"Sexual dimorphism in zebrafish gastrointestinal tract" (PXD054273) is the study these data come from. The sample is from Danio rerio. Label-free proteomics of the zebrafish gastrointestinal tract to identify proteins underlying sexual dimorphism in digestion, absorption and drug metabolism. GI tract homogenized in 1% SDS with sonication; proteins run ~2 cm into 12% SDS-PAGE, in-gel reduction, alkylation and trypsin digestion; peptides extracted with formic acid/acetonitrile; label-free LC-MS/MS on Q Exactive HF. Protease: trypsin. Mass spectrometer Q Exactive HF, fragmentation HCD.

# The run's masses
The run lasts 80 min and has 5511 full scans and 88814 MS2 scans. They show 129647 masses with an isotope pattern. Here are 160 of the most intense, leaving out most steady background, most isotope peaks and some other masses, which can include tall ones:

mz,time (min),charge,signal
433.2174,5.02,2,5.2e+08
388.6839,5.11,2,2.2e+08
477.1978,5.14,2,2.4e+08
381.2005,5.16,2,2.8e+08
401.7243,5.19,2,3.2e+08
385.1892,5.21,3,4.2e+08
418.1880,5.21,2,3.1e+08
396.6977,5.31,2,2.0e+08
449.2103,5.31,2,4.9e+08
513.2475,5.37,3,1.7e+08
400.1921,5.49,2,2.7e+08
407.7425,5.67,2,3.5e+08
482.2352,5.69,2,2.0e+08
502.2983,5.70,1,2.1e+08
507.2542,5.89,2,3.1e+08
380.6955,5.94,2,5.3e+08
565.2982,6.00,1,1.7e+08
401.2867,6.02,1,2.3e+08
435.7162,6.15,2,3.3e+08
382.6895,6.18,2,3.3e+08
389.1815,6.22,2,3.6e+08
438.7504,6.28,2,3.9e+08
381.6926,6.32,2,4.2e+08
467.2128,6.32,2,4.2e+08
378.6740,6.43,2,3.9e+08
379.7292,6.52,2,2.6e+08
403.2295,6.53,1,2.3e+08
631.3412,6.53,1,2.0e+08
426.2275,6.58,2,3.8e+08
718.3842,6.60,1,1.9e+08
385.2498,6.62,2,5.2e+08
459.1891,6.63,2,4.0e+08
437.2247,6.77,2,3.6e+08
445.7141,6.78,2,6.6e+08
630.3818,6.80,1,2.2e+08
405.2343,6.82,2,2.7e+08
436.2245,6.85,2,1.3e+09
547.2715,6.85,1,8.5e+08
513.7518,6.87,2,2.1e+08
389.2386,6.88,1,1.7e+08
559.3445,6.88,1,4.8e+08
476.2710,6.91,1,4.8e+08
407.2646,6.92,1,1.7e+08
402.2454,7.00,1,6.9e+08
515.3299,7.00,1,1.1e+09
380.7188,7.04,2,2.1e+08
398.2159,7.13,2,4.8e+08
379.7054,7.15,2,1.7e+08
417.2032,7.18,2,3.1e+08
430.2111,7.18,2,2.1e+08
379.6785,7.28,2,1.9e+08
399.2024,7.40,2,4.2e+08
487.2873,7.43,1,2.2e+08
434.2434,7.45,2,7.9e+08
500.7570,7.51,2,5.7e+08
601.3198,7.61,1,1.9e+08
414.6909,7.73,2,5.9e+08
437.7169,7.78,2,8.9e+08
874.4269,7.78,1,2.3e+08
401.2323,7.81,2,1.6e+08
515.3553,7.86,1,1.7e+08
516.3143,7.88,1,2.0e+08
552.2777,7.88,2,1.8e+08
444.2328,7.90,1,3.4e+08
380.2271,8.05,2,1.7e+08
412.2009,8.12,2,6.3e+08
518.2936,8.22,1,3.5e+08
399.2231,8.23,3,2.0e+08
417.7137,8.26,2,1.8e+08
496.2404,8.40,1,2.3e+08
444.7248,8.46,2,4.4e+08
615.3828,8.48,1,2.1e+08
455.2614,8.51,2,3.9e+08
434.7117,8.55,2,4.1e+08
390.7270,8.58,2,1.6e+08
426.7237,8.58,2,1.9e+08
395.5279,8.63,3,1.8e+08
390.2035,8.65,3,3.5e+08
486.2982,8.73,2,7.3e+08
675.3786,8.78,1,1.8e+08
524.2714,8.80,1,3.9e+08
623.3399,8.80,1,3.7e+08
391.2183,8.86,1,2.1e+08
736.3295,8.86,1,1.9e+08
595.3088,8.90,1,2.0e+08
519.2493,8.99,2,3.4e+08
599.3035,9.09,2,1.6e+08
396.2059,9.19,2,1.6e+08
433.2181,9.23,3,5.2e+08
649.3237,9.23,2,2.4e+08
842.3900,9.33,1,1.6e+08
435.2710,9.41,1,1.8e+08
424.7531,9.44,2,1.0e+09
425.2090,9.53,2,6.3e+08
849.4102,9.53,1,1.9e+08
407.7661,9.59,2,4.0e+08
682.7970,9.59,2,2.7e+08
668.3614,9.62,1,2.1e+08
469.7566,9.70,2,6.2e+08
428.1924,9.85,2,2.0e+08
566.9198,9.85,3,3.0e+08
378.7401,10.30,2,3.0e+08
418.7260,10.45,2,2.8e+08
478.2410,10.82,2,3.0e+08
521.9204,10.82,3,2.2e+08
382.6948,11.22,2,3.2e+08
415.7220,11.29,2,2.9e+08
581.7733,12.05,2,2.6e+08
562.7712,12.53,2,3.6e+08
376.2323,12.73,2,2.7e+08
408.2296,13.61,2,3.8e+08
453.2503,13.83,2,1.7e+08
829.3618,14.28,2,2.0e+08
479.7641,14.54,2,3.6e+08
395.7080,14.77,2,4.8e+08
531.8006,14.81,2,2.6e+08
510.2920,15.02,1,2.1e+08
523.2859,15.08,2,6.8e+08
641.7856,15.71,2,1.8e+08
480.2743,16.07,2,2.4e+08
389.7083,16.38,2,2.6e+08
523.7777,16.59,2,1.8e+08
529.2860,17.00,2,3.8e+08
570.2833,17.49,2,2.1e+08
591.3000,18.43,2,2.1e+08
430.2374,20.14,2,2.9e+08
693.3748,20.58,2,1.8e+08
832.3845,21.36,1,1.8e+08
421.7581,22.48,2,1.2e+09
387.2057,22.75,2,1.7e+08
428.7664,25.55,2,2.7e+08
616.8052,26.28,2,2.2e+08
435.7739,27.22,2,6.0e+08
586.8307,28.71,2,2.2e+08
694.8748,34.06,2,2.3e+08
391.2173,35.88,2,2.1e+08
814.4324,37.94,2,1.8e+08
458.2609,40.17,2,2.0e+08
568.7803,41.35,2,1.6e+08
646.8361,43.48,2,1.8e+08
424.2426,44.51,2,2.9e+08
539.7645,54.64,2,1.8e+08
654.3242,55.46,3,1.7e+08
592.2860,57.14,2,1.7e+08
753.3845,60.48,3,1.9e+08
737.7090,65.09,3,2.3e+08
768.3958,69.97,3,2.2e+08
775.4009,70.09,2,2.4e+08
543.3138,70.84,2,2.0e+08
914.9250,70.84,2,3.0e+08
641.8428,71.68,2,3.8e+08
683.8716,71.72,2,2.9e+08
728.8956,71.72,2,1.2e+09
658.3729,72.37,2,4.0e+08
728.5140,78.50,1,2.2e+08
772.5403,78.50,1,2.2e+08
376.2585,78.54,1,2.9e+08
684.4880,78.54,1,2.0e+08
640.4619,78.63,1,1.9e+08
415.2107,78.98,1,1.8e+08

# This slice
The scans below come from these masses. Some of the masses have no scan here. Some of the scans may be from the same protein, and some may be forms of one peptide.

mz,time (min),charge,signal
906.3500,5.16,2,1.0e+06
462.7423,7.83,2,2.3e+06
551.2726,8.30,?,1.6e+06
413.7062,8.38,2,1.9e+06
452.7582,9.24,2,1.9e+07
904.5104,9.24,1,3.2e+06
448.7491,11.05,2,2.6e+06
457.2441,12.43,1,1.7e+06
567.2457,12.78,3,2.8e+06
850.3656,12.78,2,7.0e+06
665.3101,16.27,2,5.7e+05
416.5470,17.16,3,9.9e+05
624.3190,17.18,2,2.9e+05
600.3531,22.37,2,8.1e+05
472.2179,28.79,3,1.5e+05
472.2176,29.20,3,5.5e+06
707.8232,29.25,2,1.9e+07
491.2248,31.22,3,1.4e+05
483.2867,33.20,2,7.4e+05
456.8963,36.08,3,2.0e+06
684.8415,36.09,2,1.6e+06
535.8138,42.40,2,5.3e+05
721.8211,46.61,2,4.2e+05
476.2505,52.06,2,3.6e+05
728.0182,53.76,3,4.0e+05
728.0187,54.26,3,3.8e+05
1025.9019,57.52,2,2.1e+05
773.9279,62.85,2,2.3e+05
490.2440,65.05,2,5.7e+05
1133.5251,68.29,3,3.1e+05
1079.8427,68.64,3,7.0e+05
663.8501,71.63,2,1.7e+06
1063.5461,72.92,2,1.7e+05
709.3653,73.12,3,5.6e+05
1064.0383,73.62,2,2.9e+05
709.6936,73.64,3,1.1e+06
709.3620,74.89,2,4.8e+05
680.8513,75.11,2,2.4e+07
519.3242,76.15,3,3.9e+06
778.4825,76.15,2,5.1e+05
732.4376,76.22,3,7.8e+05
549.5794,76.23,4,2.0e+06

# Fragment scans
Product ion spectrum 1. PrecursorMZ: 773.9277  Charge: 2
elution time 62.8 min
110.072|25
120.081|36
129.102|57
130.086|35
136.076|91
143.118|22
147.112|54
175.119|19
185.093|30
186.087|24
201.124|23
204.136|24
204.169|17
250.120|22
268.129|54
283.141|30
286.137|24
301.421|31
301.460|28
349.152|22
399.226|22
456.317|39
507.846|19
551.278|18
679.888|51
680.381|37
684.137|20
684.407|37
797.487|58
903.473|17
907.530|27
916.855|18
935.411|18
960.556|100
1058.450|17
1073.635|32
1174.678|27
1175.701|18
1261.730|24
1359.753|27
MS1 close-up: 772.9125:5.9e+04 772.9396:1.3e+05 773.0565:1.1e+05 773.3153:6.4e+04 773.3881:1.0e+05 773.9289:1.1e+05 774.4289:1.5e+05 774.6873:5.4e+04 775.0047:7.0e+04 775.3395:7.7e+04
Matched peaks:
960.556 y8
136.076 Y immonium
797.487 y7
129.102 y1-H2O
147.112 y1
268.129 b3-H2O
679.888 y12^2+
456.317 y4
684.407 y6
130.086 y1-NH3
1073.635 y9
185.093 PS internal
1174.678 y10
1261.730 y11
286.137 b3
399.226 PSTL internal
Hits: {"STPSTLYLNNPLVK": "99%"}

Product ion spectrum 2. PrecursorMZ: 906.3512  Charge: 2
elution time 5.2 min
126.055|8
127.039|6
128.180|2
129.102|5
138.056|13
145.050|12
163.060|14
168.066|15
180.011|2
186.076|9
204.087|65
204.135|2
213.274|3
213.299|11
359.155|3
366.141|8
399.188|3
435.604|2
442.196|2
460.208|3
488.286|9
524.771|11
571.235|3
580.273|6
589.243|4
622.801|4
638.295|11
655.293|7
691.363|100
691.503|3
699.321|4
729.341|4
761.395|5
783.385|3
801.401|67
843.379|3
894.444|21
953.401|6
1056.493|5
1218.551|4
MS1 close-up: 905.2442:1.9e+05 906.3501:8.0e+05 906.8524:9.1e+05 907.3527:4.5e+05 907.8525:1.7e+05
Matched peaks: -
Hits: unassigned

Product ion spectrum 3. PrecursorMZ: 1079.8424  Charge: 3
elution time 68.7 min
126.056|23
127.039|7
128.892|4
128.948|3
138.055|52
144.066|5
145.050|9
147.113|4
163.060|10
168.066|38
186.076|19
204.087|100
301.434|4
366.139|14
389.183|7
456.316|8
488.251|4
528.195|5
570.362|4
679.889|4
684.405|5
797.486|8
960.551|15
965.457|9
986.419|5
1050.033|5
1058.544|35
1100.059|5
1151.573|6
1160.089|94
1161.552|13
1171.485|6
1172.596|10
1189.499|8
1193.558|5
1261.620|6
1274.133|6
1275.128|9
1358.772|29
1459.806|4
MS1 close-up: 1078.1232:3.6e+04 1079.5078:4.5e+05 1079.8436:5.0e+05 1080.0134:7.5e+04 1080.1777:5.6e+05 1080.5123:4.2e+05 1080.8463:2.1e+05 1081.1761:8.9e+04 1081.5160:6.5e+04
Matched peaks:
204.087 oxonium HexNAc
138.055 oxonium HexNAc fragment
168.066 oxonium HexNAc-2H2O
1058.544 y19^2+
1358.772 y12
186.076 oxonium HexNAc-H2O
960.551 y8
366.139 oxonium HexHexNAc
1172.596 Y0^2+
456.316 y4
797.486 y7
1274.133 Y1^2+
986.419 b9
684.405 y6
144.066 oxonium HexNAc fragment
1050.033 y19-NH3^2+
528.195 oxonium Hex2HexNAc
570.362 y5
1459.806 y13
679.889 y12^2+
147.113 y1
Hits: {"LDPPC(+57.02)TN(+892.32)STPSTLYLNNPLVK via the M+1 peak": "90%"}

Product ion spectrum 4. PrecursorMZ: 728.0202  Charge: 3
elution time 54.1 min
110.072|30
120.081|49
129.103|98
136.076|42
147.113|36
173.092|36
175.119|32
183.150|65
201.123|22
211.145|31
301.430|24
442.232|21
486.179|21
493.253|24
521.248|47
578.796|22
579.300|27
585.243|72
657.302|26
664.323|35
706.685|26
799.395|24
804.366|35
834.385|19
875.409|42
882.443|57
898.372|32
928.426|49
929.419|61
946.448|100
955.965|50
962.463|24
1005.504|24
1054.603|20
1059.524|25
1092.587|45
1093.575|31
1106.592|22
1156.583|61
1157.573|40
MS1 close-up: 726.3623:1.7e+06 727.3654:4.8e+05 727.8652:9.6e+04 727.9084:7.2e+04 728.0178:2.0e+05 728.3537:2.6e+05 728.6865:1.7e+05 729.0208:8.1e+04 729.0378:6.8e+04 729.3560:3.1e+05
Matched peaks:
946.448 y8
585.243 b6
183.150 PI-CO internal
929.419 y8-NH3
1156.583 y10
882.443 y8-CH4SO
928.426 y8-H2O
120.081 F immonium
521.248 b6-CH4SO
1092.587 y10-CH4SO
875.409 y7
804.366 y6
175.119 y1
898.372 b9
211.145 PI internal
110.072 H immonium
579.300 y10^2+ isotope
706.685 parent-CH4SO^3+
657.302 y5
1059.524 y9
799.395 y14^2+
962.463 b10-CH4SO
578.796 y10^2+
442.232 PTDK internal
486.179 b5
Hits: {"GSGHM(+15.99)VPTDKPIAAFTM(+15.99)FSR": "99%"}

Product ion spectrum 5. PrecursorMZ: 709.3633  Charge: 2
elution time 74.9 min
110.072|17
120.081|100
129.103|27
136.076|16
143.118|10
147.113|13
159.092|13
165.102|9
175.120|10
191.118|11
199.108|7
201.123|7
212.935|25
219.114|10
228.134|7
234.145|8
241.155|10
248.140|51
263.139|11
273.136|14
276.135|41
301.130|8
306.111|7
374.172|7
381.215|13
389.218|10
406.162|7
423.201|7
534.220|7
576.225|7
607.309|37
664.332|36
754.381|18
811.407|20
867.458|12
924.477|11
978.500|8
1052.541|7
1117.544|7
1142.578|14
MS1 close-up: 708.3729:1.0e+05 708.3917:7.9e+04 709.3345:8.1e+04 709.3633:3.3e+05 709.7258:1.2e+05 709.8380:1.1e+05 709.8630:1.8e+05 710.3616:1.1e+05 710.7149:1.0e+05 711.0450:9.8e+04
Matched peaks:
120.081 F immonium
248.140 a2
276.135 b2
607.309 y5
664.332 b5
129.103 y1-H2O
811.407 b6
754.381 y6
1142.578 y9
381.215 y3
147.113 y1
867.458 y7
389.218 FQL internal
234.145 y2
978.500 y8-NH3
423.201 b3
374.172 FPE internal
Hits: {"(+57.02)-AFFQLFPEFSK": "65%"}

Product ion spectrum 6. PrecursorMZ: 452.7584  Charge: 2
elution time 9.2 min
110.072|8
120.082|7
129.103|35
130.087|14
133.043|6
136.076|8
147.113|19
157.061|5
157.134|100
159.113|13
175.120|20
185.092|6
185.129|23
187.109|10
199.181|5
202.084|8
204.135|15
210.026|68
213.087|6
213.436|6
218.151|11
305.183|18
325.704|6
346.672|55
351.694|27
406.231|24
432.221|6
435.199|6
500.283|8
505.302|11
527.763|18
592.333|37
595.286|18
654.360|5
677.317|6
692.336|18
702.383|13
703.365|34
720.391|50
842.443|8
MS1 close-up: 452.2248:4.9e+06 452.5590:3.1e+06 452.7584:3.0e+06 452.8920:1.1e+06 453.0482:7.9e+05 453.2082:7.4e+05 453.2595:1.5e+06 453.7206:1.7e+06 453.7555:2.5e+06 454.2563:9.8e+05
Matched peaks:
157.134 a2
720.391 y7
592.333 y6
129.103 y1-H2O
703.365 y7-NH3
351.694 y7-H2O^2+
406.231 y4
185.129 b2
147.113 y1
305.183 y3
204.135 y2
130.087 y1-NH3
702.383 y7-H2O
505.302 y5
187.109 y2-NH3
Hits: {"AIQSVTTGK": "99%"}

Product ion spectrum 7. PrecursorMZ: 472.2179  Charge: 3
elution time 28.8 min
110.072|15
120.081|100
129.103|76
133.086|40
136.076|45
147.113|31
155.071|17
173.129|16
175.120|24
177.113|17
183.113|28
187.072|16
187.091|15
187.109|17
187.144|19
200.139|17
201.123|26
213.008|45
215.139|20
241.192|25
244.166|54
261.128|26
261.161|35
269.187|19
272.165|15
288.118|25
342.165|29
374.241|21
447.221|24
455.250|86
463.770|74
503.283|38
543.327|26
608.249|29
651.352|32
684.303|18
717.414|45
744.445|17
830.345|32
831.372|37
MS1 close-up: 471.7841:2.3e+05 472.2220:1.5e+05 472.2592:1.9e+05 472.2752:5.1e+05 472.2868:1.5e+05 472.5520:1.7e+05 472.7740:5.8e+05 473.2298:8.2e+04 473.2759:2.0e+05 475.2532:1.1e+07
Matched peaks:
120.081 F immonium
129.103 y1-H2O
136.076 Y immonium
261.161 y2
147.113 y1
608.249 b5
447.221 y4
110.072 H immonium
Hits: {"HYSGYFNVADNK": "90%"}

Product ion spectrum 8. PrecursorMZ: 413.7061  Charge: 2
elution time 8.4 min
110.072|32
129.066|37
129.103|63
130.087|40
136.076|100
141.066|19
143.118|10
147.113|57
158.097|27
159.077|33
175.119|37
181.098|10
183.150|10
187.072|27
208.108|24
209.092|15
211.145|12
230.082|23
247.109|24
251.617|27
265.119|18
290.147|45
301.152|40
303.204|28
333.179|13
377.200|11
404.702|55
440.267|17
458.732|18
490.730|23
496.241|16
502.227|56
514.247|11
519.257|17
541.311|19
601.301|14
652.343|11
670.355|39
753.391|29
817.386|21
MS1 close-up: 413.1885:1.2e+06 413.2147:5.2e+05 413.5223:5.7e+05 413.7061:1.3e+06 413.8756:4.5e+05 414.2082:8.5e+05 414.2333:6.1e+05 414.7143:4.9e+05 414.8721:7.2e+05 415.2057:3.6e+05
Matched peaks:
502.227 y4
404.702 parent-H2O^2+
290.147 y2
301.152 y5^2+
175.119 y1
251.617 y4^2+
208.108 b2-H2O
519.257 b5-H2O
209.092 b2-NH3
601.301 y5
Hits: {"QPVPDDR": "95%"}

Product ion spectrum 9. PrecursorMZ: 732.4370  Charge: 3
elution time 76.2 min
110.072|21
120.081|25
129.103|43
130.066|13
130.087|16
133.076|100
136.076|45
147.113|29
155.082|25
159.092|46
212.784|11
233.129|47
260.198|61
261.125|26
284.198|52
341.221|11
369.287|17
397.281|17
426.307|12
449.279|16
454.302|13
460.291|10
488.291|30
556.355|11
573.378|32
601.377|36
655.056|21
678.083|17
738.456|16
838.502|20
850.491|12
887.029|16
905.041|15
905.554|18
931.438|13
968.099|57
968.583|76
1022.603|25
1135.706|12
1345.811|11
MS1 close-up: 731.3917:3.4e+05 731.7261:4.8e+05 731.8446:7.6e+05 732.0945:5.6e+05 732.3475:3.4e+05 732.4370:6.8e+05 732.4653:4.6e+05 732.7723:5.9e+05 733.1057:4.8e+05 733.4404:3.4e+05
Matched peaks:
260.198 y2
968.099 y18^2+
284.198 LLG internal
233.129 a2
136.076 Y immonium
129.103 y1-H2O
147.113 y1
261.125 b2
1022.603 y9
110.072 H immonium
678.083 y19^3+
130.087 y1-NH3
738.456 y6
850.491 b8
1345.811 y12
Hits: {"YPPGPKPLPLLGNLHILDLK": "90%"}

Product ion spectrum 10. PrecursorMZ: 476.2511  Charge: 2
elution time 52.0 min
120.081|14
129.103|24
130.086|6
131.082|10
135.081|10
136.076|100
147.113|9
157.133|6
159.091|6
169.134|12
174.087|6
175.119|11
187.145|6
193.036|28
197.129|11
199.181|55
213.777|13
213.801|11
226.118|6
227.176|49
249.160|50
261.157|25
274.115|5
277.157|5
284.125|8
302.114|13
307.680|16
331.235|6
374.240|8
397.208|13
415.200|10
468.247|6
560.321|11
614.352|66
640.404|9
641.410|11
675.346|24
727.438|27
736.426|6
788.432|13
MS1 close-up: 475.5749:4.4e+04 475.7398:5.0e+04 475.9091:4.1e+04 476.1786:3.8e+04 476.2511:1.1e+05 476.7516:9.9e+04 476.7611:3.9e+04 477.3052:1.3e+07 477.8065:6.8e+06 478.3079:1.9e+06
Matched peaks:
136.076 Y immonium
249.160 a2
261.157 y2
129.103 y1-H2O
675.346 y5
788.432 y6
560.321 y4
415.200 LDW internal
147.113 y1
374.240 y3
130.086 y1-NH3
159.091 W immonium
277.157 b2
Hits: {"YLDWINK": "99%"}

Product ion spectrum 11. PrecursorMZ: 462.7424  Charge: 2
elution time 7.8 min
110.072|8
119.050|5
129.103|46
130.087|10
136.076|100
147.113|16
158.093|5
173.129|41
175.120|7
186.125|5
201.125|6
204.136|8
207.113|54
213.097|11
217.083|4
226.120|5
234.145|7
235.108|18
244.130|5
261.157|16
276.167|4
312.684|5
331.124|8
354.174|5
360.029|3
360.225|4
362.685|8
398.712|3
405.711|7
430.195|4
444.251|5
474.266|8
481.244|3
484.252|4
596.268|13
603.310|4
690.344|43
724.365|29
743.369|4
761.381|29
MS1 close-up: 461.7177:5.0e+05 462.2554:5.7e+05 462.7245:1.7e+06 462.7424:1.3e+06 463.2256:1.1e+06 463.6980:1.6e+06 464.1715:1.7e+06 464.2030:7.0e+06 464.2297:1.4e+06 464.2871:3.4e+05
Matched peaks:
136.076 Y immonium
129.103 y1-H2O
173.129 a2
724.365 y6
147.113 y1
596.268 y5
130.087 y1-NH3
204.136 y2
362.685 y6^2+
201.125 b2
354.174 y6-NH3^2+
444.251 b4
244.130 KD internal
186.125 y2-H2O
481.244 y4
Hits: {"SIKDNYGK": "99%"}

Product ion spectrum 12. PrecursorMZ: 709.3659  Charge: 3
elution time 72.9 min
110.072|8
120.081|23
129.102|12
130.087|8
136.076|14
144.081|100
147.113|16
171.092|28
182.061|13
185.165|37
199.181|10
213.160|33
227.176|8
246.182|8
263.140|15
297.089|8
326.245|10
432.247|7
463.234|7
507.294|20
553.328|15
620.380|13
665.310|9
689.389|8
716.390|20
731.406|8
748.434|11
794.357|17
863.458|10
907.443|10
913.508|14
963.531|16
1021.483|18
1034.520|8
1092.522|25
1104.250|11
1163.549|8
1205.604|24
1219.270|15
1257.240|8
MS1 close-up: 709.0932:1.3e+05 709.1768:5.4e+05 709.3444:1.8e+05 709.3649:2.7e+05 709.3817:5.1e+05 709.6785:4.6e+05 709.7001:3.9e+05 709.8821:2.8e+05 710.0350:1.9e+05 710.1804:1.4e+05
Matched peaks:
120.081 F immonium
507.294 y5
716.390 b5
963.531 y9
147.113 y1
553.328 b4
136.076 Y immonium
620.380 y6
129.102 y1-H2O
748.434 y7
863.458 b6
731.406 y7-NH3
1034.520 b8
130.087 y1-NH3
246.182 y2
Hits: {"RPWIYFNGESQQIGGFVK": "99%"}
Another precursor seems to contribute: VILANLEAMAMNK, 2+, precursor 709.38. Ions: b2 213.160, b3 326.245, y4 463.234, y6 665.310, y7 794.357, y8 907.443, y9 1021.483, y10 1092.522, y11 1205.604

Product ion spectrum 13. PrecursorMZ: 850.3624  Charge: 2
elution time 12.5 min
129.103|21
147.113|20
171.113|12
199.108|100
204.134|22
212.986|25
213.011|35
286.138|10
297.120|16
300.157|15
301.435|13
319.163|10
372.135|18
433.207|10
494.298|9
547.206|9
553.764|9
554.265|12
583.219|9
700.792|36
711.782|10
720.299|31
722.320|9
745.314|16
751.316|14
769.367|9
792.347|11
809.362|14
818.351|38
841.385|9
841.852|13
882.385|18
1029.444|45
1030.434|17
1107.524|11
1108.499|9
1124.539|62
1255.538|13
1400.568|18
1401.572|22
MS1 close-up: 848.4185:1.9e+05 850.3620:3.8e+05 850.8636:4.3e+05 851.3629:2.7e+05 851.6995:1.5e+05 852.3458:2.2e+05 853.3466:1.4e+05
Matched peaks:
199.108 b2
1029.444 y9
818.351 y7
700.792 y12^2+
204.134 y2
1401.572 y12 isotope
129.103 y1-H2O
147.113 y1
1400.568 y12
882.385 b8
372.135 PC(+57.02)N internal
300.157 b3
751.316 y13^2+
841.852 parent-NH3^2+
171.113 a2
433.207 y4
319.163 y3
Hits: {"TPTPC(+57.02)NPNPC(+57.02)QNN(+0.98)GK": "99%"}

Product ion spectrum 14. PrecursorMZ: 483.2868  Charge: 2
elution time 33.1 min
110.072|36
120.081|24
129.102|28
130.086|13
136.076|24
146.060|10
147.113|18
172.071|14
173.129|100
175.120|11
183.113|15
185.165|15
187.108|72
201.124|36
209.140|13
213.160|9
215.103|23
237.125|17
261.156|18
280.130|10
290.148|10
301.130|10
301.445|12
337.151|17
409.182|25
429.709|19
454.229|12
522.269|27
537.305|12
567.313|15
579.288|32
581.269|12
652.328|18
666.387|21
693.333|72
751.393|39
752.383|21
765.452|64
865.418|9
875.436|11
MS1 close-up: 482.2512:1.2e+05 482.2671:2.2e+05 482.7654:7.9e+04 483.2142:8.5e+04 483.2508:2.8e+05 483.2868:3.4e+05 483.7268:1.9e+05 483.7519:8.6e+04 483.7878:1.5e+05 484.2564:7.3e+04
Matched peaks:
173.129 a2
765.452 y7
201.124 b2
129.102 y1-H2O
136.076 Y immonium
666.387 y6
147.113 y1
567.313 y5
183.113 b2-H2O
130.086 y1-NH3
454.229 y4
Hits: {"TVVVLSGYK": "99%"}

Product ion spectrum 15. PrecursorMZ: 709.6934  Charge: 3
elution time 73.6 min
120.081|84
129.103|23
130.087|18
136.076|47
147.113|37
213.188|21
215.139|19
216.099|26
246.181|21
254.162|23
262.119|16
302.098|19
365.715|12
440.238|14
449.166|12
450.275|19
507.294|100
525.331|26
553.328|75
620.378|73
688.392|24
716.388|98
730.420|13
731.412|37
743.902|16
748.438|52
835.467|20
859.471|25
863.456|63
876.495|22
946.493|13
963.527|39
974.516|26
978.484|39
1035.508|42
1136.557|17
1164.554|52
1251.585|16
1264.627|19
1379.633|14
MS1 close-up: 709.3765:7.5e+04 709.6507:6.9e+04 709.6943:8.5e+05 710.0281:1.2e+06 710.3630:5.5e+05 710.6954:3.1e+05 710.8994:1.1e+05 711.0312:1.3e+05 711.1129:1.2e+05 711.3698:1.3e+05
Against scan 12, this peptide measures about 0.98 Da heavier. Recurring here: that scan's b5, b6, y1, y2, y5, y6, y7 and y9. Moved by the same mass: scan 12's b8 to 1035.508.
Matched peaks:
507.294 y5
716.388 b5
120.081 F immonium
553.328 b4
620.378 y6
863.456 b6
748.438 y7
1164.554 b9
136.076 Y immonium
1035.508 b8
978.484 b7
963.527 y9
147.113 y1
731.412 y7-NH3
525.331 a4
216.099 SQ internal
859.471 y8-NH3
688.392 a5
254.162 b2
129.103 y1-H2O
876.495 y8
246.181 y2
835.467 a6
302.098 N(+0.98)GE internal
1264.627 y12
450.275 y4
130.087 y1-NH3
1136.557 a9
1251.585 b10
262.119 GGF internal
440.238 b3
1379.633 b11
946.493 y9-NH3
449.166 FN(+0.98)GE internal
Hits: {"RPWIYFN(+0.98)GESQQIGGFVK": "99%"}

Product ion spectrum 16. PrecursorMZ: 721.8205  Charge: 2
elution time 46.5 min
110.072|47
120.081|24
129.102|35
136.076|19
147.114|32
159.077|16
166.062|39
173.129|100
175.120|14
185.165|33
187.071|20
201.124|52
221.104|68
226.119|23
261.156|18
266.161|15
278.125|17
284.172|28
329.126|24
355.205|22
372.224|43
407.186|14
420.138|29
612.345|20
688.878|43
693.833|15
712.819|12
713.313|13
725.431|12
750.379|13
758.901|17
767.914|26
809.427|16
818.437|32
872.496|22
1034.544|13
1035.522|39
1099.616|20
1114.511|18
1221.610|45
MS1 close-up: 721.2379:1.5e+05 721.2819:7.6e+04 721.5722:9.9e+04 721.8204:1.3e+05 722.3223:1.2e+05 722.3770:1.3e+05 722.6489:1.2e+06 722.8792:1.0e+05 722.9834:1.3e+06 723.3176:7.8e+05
Matched peaks:
110.072 H immonium
166.062 b1
129.102 y1-H2O
147.114 y1
329.126 b2
120.081 F immonium
136.076 Y immonium
1114.511 y10
261.156 y2
713.313 parent-NH3^2+
712.819 parent-H2O^2+
Hits: {"(+27.99)-HYSGYFNVADNK": "40%"}

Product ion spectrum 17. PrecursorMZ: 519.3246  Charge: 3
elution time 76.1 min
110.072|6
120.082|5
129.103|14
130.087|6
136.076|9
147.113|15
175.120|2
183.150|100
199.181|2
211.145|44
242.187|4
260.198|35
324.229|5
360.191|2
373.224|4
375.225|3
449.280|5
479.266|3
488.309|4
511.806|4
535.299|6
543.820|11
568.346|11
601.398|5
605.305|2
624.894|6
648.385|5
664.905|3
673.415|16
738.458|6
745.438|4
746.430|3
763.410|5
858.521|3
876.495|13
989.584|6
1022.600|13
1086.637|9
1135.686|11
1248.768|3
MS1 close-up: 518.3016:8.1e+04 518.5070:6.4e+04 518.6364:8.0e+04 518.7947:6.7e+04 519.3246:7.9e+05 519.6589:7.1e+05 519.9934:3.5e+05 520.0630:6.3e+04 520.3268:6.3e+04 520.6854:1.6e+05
Compared with scan 9, this peptide measures about 639.34 Da lighter. Recurring here: scan 9's y1, y2, y6 and y9.
Matched peaks:
183.150 a2
211.145 b2
260.198 y2
673.415 y12^2+
147.113 y1
129.103 y1-H2O
1022.600 y9
1135.686 y10
568.346 y10^2+
110.072 H immonium
130.087 y1-NH3
738.458 y6
624.894 y11^2+
601.398 y5
324.229 LPL internal
449.280 y12^3+
488.309 y4
242.187 y2-H2O
511.806 y9^2+
375.225 y3
1248.768 y11
664.905 y12-NH3^2+
479.266 HILD internal
Hits: {"PLPLLGNLHILDLK": "99%"}

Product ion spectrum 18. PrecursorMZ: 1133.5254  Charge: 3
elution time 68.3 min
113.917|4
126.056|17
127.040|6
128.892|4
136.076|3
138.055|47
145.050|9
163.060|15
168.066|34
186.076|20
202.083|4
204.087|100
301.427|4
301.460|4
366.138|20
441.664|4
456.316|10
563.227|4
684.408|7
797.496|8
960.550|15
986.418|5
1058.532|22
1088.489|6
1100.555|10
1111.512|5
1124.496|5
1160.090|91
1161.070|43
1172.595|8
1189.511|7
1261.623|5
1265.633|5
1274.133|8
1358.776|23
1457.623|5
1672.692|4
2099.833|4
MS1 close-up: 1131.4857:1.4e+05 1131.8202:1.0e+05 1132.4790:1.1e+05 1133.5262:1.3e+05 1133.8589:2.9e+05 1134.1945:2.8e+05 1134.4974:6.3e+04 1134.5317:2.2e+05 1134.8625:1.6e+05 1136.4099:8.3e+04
Matched peaks:
204.087 oxonium HexNAc
138.055 oxonium HexNAc fragment
168.066 oxonium HexNAc-2H2O
1358.776 y12
1058.532 y19^2+
186.076 oxonium HexNAc-H2O
366.138 oxonium HexHexNAc
960.550 y8
456.316 y4
1172.595 Y0^2+
797.496 y7
1274.133 Y1^2+
684.408 y6
986.418 b9
202.083 NS internal
136.076 Y immonium
Hits: {"LDPPC(+57.02)TN(+1054.37)STPSTLYLNNPLVK": "90%"}

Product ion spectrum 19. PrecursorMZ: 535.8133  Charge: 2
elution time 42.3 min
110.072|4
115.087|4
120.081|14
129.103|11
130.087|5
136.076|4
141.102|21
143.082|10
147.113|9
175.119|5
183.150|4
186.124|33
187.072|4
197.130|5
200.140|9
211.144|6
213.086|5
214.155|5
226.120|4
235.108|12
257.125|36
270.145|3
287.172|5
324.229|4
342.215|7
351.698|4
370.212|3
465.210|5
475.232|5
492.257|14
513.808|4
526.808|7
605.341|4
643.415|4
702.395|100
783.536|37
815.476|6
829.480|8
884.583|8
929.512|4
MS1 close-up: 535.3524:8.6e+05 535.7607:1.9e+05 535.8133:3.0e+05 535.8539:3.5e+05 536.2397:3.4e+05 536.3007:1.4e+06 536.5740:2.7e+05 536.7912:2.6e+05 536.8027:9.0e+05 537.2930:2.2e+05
Matched peaks:
129.103 y1-H2O
147.113 y1
829.480 y8
526.808 parent-H2O^2+
130.087 y1-NH3
214.155 a2
643.415 y6
Hits: {"QIGEIVNGLK": "90%"}
Another precursor seems to contribute: AANLPLPGYR, 2+, precursor 536.30. Ions: b2 143.082, y1 175.119, b3 257.125, b4 370.212, y4 492.257, y5 605.341, y6 702.395, y7 815.476

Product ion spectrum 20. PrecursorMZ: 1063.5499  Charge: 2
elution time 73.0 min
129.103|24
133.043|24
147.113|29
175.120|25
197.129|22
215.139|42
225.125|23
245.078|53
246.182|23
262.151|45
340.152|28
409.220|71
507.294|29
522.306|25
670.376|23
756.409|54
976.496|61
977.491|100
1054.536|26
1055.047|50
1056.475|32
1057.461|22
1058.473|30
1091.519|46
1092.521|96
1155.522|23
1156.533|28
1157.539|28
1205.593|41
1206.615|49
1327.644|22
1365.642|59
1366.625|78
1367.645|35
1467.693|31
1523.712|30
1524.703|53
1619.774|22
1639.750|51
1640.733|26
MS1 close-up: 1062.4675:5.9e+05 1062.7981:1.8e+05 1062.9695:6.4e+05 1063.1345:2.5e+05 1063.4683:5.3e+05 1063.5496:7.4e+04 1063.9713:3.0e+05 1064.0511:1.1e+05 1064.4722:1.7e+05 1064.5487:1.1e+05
The same neutral mass as scan 12, in a different charge state and at about the same time. Shared peaks include that scan's y1, y2 and y5.
Matched peaks:
977.491 b7
976.496 y17-H2O^2+
1055.047 parent-NH3^2+
147.113 y1
507.294 y5
1054.536 parent-H2O^2+
129.103 y1-H2O
246.182 y2
1619.774 b13
Hits: {"RPWIYFNGESQQIGGFVK": "60%"}

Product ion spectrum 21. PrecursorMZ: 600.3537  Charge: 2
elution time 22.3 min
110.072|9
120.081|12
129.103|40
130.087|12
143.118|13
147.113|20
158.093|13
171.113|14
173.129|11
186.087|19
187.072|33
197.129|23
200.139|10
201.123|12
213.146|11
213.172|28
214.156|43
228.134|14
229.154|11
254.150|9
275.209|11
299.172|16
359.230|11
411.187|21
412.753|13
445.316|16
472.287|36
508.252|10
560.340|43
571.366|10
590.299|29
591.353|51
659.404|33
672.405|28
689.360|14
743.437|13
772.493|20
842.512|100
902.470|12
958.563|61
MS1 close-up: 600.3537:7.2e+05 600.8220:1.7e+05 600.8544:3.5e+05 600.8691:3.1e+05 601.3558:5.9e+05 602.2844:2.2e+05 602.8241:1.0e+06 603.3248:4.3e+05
Against scan 19, this peptide measures about 129.08 Da heavier. Shared peaks include scan 19's y1. Shifted by that mass: scan 19's y6 to 772.493 (y7 here), y8 to 958.563 (y9 here).
Matched peaks:
958.563 y9
591.353 parent-H2O^2+
214.156 a2
560.340 y5
129.103 y1-H2O
659.404 y6
411.187 b4-NH3
772.493 y7
147.113 y1
445.316 y4
299.172 b3
130.087 y1-NH3
275.209 y2
Hits: {"QIGEIVN(+0.98)GLKK": "99%"}

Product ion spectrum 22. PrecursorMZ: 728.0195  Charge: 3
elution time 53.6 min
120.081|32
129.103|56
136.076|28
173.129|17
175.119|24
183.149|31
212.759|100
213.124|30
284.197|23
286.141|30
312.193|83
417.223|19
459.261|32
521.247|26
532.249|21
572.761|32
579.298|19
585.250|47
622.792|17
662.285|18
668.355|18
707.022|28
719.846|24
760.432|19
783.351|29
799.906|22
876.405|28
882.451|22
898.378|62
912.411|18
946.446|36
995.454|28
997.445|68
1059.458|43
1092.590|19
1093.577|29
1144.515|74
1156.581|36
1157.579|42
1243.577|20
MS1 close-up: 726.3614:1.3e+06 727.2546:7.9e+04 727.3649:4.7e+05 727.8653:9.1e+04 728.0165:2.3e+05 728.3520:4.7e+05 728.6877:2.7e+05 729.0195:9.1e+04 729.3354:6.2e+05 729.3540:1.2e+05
The same precursor as scan 4 and at about the same time. Recurring here: scan 4's b6, b9, y1, y8 and y10.
Matched peaks:
898.378 b9
585.250 b6
1157.579 y10 isotope
1156.581 y10
946.446 y8
120.081 F immonium
783.351 b8
995.454 b19-H2O^2+
521.247 b6-CH4SO
175.119 y1
882.451 y8-CH4SO
1092.590 y10-CH4SO
Hits: {"GSGHM(+15.99)VPTDKPIAAFTM(+15.99)FSR": "90%"}

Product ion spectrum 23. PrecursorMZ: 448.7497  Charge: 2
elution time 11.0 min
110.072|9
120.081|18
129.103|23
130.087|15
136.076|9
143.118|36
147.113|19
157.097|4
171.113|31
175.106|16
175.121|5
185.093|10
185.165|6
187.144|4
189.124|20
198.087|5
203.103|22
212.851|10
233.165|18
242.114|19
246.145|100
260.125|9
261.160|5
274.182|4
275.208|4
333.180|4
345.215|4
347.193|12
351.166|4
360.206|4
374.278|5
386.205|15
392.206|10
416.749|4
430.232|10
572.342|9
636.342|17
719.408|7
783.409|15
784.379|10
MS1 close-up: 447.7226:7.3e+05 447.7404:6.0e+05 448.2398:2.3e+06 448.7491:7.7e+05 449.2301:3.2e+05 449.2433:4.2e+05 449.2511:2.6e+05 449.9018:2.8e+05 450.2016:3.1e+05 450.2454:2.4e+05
Matched peaks:
129.103 y1-H2O
147.113 y1
233.165 a2
120.081 F immonium
636.342 y5
130.087 y1-NH3
783.409 y6
392.206 y6^2+
572.342 y5-CH4SO
719.408 y6-CH4SO
261.160 b2
374.278 y3
275.208 y2
416.749 parent-CH4SO^2+
360.206 y6-CH4SO^2+
Hits: {"LFM(+15.99)DVKK": "99%"}

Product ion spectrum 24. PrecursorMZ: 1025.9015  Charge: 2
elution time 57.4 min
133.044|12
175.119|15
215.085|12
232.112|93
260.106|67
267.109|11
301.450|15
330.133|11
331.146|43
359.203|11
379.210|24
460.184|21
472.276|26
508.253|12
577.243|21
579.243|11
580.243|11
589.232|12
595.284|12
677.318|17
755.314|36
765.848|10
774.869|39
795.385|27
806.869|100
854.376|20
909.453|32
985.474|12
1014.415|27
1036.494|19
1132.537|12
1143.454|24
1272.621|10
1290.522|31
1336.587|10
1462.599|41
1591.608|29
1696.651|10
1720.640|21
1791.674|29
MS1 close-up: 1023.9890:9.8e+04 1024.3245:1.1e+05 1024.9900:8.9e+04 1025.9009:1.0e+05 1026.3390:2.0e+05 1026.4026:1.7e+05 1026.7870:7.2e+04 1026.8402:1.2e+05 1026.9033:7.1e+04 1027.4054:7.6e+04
Matched peaks:
232.112 a2
260.106 b2
331.146 b3
1462.599 y12
755.314 y6
1290.522 y10
1791.674 y15
1591.608 y13
1014.415 y8
1143.454 y9
379.210 y3
1720.640 y14
460.184 b4
854.376 y7
175.119 y1
589.232 b5
595.284 y5
133.044 a1
508.253 y4
Hits: {"C(+57.02)VAEEGDFEC(+57.02)VC(+57.02)SEGFR": "99%"}

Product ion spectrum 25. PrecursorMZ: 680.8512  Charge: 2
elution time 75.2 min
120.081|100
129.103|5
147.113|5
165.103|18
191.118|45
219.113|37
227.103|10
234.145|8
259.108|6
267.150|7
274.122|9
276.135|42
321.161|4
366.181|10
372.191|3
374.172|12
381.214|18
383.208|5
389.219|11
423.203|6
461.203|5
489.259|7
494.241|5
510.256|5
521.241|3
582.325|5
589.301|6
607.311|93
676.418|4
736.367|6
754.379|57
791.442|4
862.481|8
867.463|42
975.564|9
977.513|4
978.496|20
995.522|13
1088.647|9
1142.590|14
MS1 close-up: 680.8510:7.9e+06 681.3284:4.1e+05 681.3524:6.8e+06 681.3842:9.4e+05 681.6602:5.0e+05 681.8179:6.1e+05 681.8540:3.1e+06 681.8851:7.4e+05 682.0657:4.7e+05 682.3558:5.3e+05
Matched peaks:
120.081 F immonium
607.311 y5
191.118 a2
276.135 FQ internal
867.463 y7
219.113 b2
978.496 y8-NH3
381.214 y3
1142.590 y9
995.522 y8
374.172 FPE internal
389.219 FQL internal
227.103 PE internal
366.181 b3
234.145 y2
489.259 y8-H2O^2+
589.301 y5-H2O
736.367 y6-H2O
423.203 FFQ internal
147.113 y1
129.103 y1-H2O
494.241 b4
461.203 PEFS internal
510.256 y4
977.513 y8-H2O
521.241 FPEF internal
Hits: {"AFFQLFPEFSK": "99%"}
Another precursor seems to contribute: LC(+57.02)ILADFAIGIR, 2+, precursor 681.38. Ions: b2 274.122, y6 676.418, y7 791.442, y8 862.481, y9 975.564, y10 1088.647

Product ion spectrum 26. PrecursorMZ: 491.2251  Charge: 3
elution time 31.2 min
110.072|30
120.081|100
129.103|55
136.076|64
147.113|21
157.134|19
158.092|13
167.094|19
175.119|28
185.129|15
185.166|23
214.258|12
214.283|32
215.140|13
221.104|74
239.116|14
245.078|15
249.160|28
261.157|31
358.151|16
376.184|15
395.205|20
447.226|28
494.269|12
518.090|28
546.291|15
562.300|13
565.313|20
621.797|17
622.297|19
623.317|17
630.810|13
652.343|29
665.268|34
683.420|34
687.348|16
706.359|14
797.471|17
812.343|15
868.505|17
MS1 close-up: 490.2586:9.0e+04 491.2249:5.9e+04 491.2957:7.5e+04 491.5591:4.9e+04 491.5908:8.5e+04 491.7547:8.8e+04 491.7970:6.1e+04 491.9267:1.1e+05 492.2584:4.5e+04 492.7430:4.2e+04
Against scan 7, this peptide measures about 57.02 Da heavier. Shared peaks include scan 7's y1, y2 and y4. Moved by the same mass: that scan's b5 to 665.268.
Matched peaks:
120.081 F immonium
136.076 Y immonium
129.103 y1-H2O
665.268 b5
261.157 y2
110.072 H immonium
447.226 y4
147.113 y1
395.205 y7-H2O^2+
167.094 a1
358.151 b2
376.184 y3
812.343 b6
546.291 y5
Hits: {"H(+57.02)YSGYFNVADNK": "65%", "(+57.02)-HYSGYFNVADNK": "5%"}

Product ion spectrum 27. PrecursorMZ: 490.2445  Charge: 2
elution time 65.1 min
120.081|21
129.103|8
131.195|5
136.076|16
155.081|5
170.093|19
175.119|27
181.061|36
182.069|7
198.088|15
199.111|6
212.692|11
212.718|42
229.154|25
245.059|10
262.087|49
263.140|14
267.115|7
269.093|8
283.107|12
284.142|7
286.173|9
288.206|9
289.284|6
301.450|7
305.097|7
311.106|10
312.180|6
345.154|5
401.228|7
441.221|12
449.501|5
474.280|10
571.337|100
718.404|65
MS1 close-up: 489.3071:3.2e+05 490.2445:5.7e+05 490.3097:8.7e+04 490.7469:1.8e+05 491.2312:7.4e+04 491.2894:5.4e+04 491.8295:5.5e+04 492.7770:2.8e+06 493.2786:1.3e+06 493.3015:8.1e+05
Matched peaks:
571.337 y4
718.404 y5
262.087 b2
175.119 y1
120.081 F immonium
198.088 b2-CH4SO
245.059 b2-NH3
474.280 y3
288.206 y2
286.173 y4^2+
284.142 PW internal
345.154 b3-CH4SO
Hits: {"NM(+15.99)FPWLR": "99%"}

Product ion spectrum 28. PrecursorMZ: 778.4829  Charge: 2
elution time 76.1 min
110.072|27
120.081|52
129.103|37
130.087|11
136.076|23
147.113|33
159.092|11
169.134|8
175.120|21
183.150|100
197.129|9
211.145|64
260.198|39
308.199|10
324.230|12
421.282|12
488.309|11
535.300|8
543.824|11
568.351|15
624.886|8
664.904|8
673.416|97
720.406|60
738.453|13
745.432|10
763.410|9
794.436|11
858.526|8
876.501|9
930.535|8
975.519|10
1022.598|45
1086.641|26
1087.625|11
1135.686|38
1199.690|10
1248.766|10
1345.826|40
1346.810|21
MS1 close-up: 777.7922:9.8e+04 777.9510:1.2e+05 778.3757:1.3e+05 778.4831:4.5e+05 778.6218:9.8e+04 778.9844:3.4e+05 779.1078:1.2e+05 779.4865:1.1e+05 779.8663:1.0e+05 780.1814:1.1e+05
The same neutral mass as scan 17, in a different charge state and at about the same time. Recurring here: scan 17's y4, y6, y9, y10, y10^2+, y11, y11^2+ and y12^2+.
Matched peaks:
183.150 a2
673.416 y12^2+
211.145 b2
1022.598 y9
1345.826 y12
260.198 y2
1135.686 y10
129.103 y1-H2O
147.113 y1
110.072 H immonium
568.351 y10^2+
738.453 y6
421.282 b4
324.230 LPL internal
130.087 y1-NH3
488.309 y4
308.199 b3
1248.766 y11
664.904 y12-NH3^2+
624.886 y11^2+
Hits: {"PLPLLGNLHILDLK": "99%"}

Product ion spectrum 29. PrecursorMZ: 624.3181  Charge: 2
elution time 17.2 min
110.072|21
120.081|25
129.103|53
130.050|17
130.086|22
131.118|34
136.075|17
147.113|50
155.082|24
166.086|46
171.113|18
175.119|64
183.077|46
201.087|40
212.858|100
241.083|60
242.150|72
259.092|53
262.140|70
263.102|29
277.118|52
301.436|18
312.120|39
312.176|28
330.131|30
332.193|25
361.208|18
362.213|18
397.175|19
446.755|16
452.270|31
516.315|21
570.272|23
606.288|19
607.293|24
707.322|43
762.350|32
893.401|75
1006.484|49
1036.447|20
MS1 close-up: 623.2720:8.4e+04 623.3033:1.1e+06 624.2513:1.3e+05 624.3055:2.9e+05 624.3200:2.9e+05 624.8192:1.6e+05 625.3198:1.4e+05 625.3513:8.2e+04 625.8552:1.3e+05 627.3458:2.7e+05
Matched peaks:
893.401 y6
242.150 b2
175.119 y1
277.118 y4-NH3^2+
1006.484 y7
707.322 y5
312.176 y2
110.072 H immonium
Hits: {"IQIWHEEHR": "99%"}

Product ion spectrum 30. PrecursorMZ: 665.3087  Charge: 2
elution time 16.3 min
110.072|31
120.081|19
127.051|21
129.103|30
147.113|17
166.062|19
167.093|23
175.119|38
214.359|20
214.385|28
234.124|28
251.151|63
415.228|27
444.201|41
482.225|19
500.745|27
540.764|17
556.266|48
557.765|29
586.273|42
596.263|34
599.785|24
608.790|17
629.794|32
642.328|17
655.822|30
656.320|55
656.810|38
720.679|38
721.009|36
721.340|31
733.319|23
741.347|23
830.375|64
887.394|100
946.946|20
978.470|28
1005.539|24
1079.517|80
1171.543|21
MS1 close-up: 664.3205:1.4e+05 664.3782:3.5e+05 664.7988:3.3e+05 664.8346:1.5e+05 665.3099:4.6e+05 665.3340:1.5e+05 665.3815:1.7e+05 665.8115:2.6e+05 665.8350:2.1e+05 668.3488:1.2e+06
Matched peaks:
887.394 y7
830.375 y6
586.273 y11^2+
444.201 y7^2+
175.119 y1
596.263 y4
629.794 y12^2+
110.072 H immonium
557.765 y10^2+
500.745 y8^2+
733.319 y5
1171.543 y11
120.081 F immonium
482.225 y3
Hits: {"ASGGGLGPHNFC(+57.02)R": "99%"}

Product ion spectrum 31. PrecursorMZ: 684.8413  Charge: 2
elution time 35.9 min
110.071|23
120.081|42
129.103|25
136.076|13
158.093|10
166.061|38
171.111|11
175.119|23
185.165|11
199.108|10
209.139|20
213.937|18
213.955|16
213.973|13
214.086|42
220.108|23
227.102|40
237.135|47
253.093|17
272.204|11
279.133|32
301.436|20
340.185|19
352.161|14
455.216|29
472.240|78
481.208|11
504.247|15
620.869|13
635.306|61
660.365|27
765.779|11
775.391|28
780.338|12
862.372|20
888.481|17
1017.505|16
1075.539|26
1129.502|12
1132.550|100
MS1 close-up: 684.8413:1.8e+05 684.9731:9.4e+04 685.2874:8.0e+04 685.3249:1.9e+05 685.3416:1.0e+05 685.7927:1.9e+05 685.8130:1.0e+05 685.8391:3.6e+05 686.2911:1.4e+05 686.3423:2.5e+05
Matched peaks:
1132.550 y10
635.306 y11^2+
237.135 b2
775.391 y7
660.365 y6
110.071 H immonium
175.119 y1
209.139 a2
888.481 y8
352.161 b3
481.208 b4
158.093 y1-NH3
Hits: {"VHDEIDSVIGER": "99%"}

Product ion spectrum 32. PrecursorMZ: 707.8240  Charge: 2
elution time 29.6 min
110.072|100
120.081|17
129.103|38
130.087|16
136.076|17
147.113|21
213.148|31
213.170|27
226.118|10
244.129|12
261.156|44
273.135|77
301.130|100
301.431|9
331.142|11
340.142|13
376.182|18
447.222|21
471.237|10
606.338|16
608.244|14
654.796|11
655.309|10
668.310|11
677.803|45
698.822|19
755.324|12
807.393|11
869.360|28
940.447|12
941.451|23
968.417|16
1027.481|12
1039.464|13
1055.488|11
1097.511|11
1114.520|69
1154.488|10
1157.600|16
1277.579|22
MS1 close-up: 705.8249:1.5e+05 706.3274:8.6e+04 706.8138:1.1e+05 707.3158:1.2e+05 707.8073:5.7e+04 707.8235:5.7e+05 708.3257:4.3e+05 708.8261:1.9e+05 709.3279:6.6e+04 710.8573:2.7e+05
Same neutral mass as scan 7, at another charge. The peaks in common include scan 7's b5, y1, y2 and y4.
Matched peaks:
301.130 b2
110.072 H immonium
273.135 a2
1114.520 y10
261.156 y2
129.103 y1-H2O
869.360 b7
1277.579 y11
447.222 y4
147.113 y1
698.822 parent-H2O^2+
376.182 y3
120.081 F immonium
136.076 Y immonium
130.087 y1-NH3
968.417 b8
608.244 b5
1039.464 b9
755.324 b6
244.129 y2-NH3
1027.481 y9
807.393 y7
1154.488 b10
Hits: {"HYSGYFNVADNK": "99%"}

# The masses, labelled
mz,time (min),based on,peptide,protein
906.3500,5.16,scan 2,unknown,-
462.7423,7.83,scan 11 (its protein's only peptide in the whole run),SIKDNYGK,tspan34a (rests on one peptide)
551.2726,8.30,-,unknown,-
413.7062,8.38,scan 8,QPVPDDR,cyp2k22
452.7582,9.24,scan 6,AIQSVTTGK,ezra
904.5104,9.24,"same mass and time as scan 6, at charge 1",AIQSVTTGK,ezra
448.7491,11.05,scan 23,LFM(+15.99)DVKK,ctsa
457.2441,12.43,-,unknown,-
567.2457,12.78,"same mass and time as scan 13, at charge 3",TPTPC(+57.02)NPNPC(+57.02)QNN(+0.98)GK,Hyaluronan-binding protein 2-like isoform X1 (A0AC58H4H8)
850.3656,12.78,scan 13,TPTPC(+57.02)NPNPC(+57.02)QNN(+0.98)GK,Hyaluronan-binding protein 2-like isoform X1 (A0AC58H4H8)
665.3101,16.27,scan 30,ASGGGLGPHNFC(+57.02)R,Hyaluronan-binding protein 2-like isoform X1 (A0AC58H4H8)
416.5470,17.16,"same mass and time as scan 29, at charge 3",IQIWHEEHR,ezra
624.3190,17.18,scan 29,IQIWHEEHR,ezra
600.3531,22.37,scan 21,QIGEIVN(+0.98)GLKK,cyp2k22
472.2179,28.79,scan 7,HYSGYFNVADNK,ctsa
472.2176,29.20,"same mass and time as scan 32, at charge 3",HYSGYFNVADNK,ctsa
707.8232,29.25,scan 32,HYSGYFNVADNK,ctsa
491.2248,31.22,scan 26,H(+57.02)YSGYFNVADNK (uncertain),"ctsa, if the peptide is right"
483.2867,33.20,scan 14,TVVVLSGYK,cyp2k22
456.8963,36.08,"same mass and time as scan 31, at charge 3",VHDEIDSVIGER,cyp2k22
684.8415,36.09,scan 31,VHDEIDSVIGER,cyp2k22
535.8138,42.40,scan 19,QIGEIVNGLK,cyp2k22
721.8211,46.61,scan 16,(+27.99)-HYSGYFNVADNK (only a guess),"ctsa, if the peptide is right"
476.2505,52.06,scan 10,YLDWINK,Hyaluronan-binding protein 2-like isoform X1 (A0AC58H4H8)
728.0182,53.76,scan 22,GSGHM(+15.99)VPTDKPIAAFTM(+15.99)FSR,ctsa
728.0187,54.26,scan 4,GSGHM(+15.99)VPTDKPIAAFTM(+15.99)FSR,ctsa
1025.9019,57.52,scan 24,C(+57.02)VAEEGDFEC(+57.02)VC(+57.02)SEGFR,Hyaluronan-binding protein 2-like isoform X1 (A0AC58H4H8)
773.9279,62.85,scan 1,STPSTLYLNNPLVK,ctsa
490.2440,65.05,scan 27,NM(+15.99)FPWLR,cyp2k22
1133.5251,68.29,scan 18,LDPPC(+57.02)TN(+1054.37)STPSTLYLNNPLVK,ctsa
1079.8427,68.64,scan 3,LDPPC(+57.02)TN(+892.32)STPSTLYLNNPLVK via the M+1 peak,ctsa
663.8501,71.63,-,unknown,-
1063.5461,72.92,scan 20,RPWIYFNGESQQIGGFVK (uncertain),"ctsa, if the peptide is right"
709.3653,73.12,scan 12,RPWIYFNGESQQIGGFVK,ctsa
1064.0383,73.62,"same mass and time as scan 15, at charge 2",RPWIYFN(+0.98)GESQQIGGFVK,ctsa
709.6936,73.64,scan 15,RPWIYFN(+0.98)GESQQIGGFVK,ctsa
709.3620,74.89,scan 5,(+57.02)-AFFQLFPEFSK (uncertain),"ctsa, if the peptide is right"
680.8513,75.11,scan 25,AFFQLFPEFSK,ctsa
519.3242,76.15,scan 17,PLPLLGNLHILDLK,a variant or close relative of cyp2k22
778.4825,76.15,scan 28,PLPLLGNLHILDLK,a variant or close relative of cyp2k22
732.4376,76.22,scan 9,YPPGPKPLPLLGNLHILDLK,a variant or close relative of cyp2k22
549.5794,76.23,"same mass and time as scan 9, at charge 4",YPPGPKPLPLLGNLHILDLK,a variant or close relative of cyp2k22

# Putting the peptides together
- Scans 1, 3, 4, 7, 12, 15, 18, 22, 23, 25 and 32: 7 peptides of Carboxypeptidase (ctsa, Q6PHJ3). These scans cover residues 38-49, 148-158, 319-339, 365-371, 416-433 and 445-464 of its 471 residues. Scans 5, 16, 20 and 26 may belong here too.
- Scans 6 and 29: 2 peptides of Ezrin a (ezra, Q503E6). These scans cover residues 19-27 and 172-180 of its 595 residues.
- Scans 8, 9, 14, 17, 19, 21, 27, 28 and 31: 8 peptides of Cytochrome P450 2K22 (cyp2k22, A0AC58J0Y3) or of its close relatives.
- Scans 10, 13, 24 and 30: 4 peptides of Hyaluronan-binding protein 2-like isoform X1 (LOC141377165, A0AC58H4H8). These scans cover residues 171-202, 254-266 and 602-608 of its 614 residues.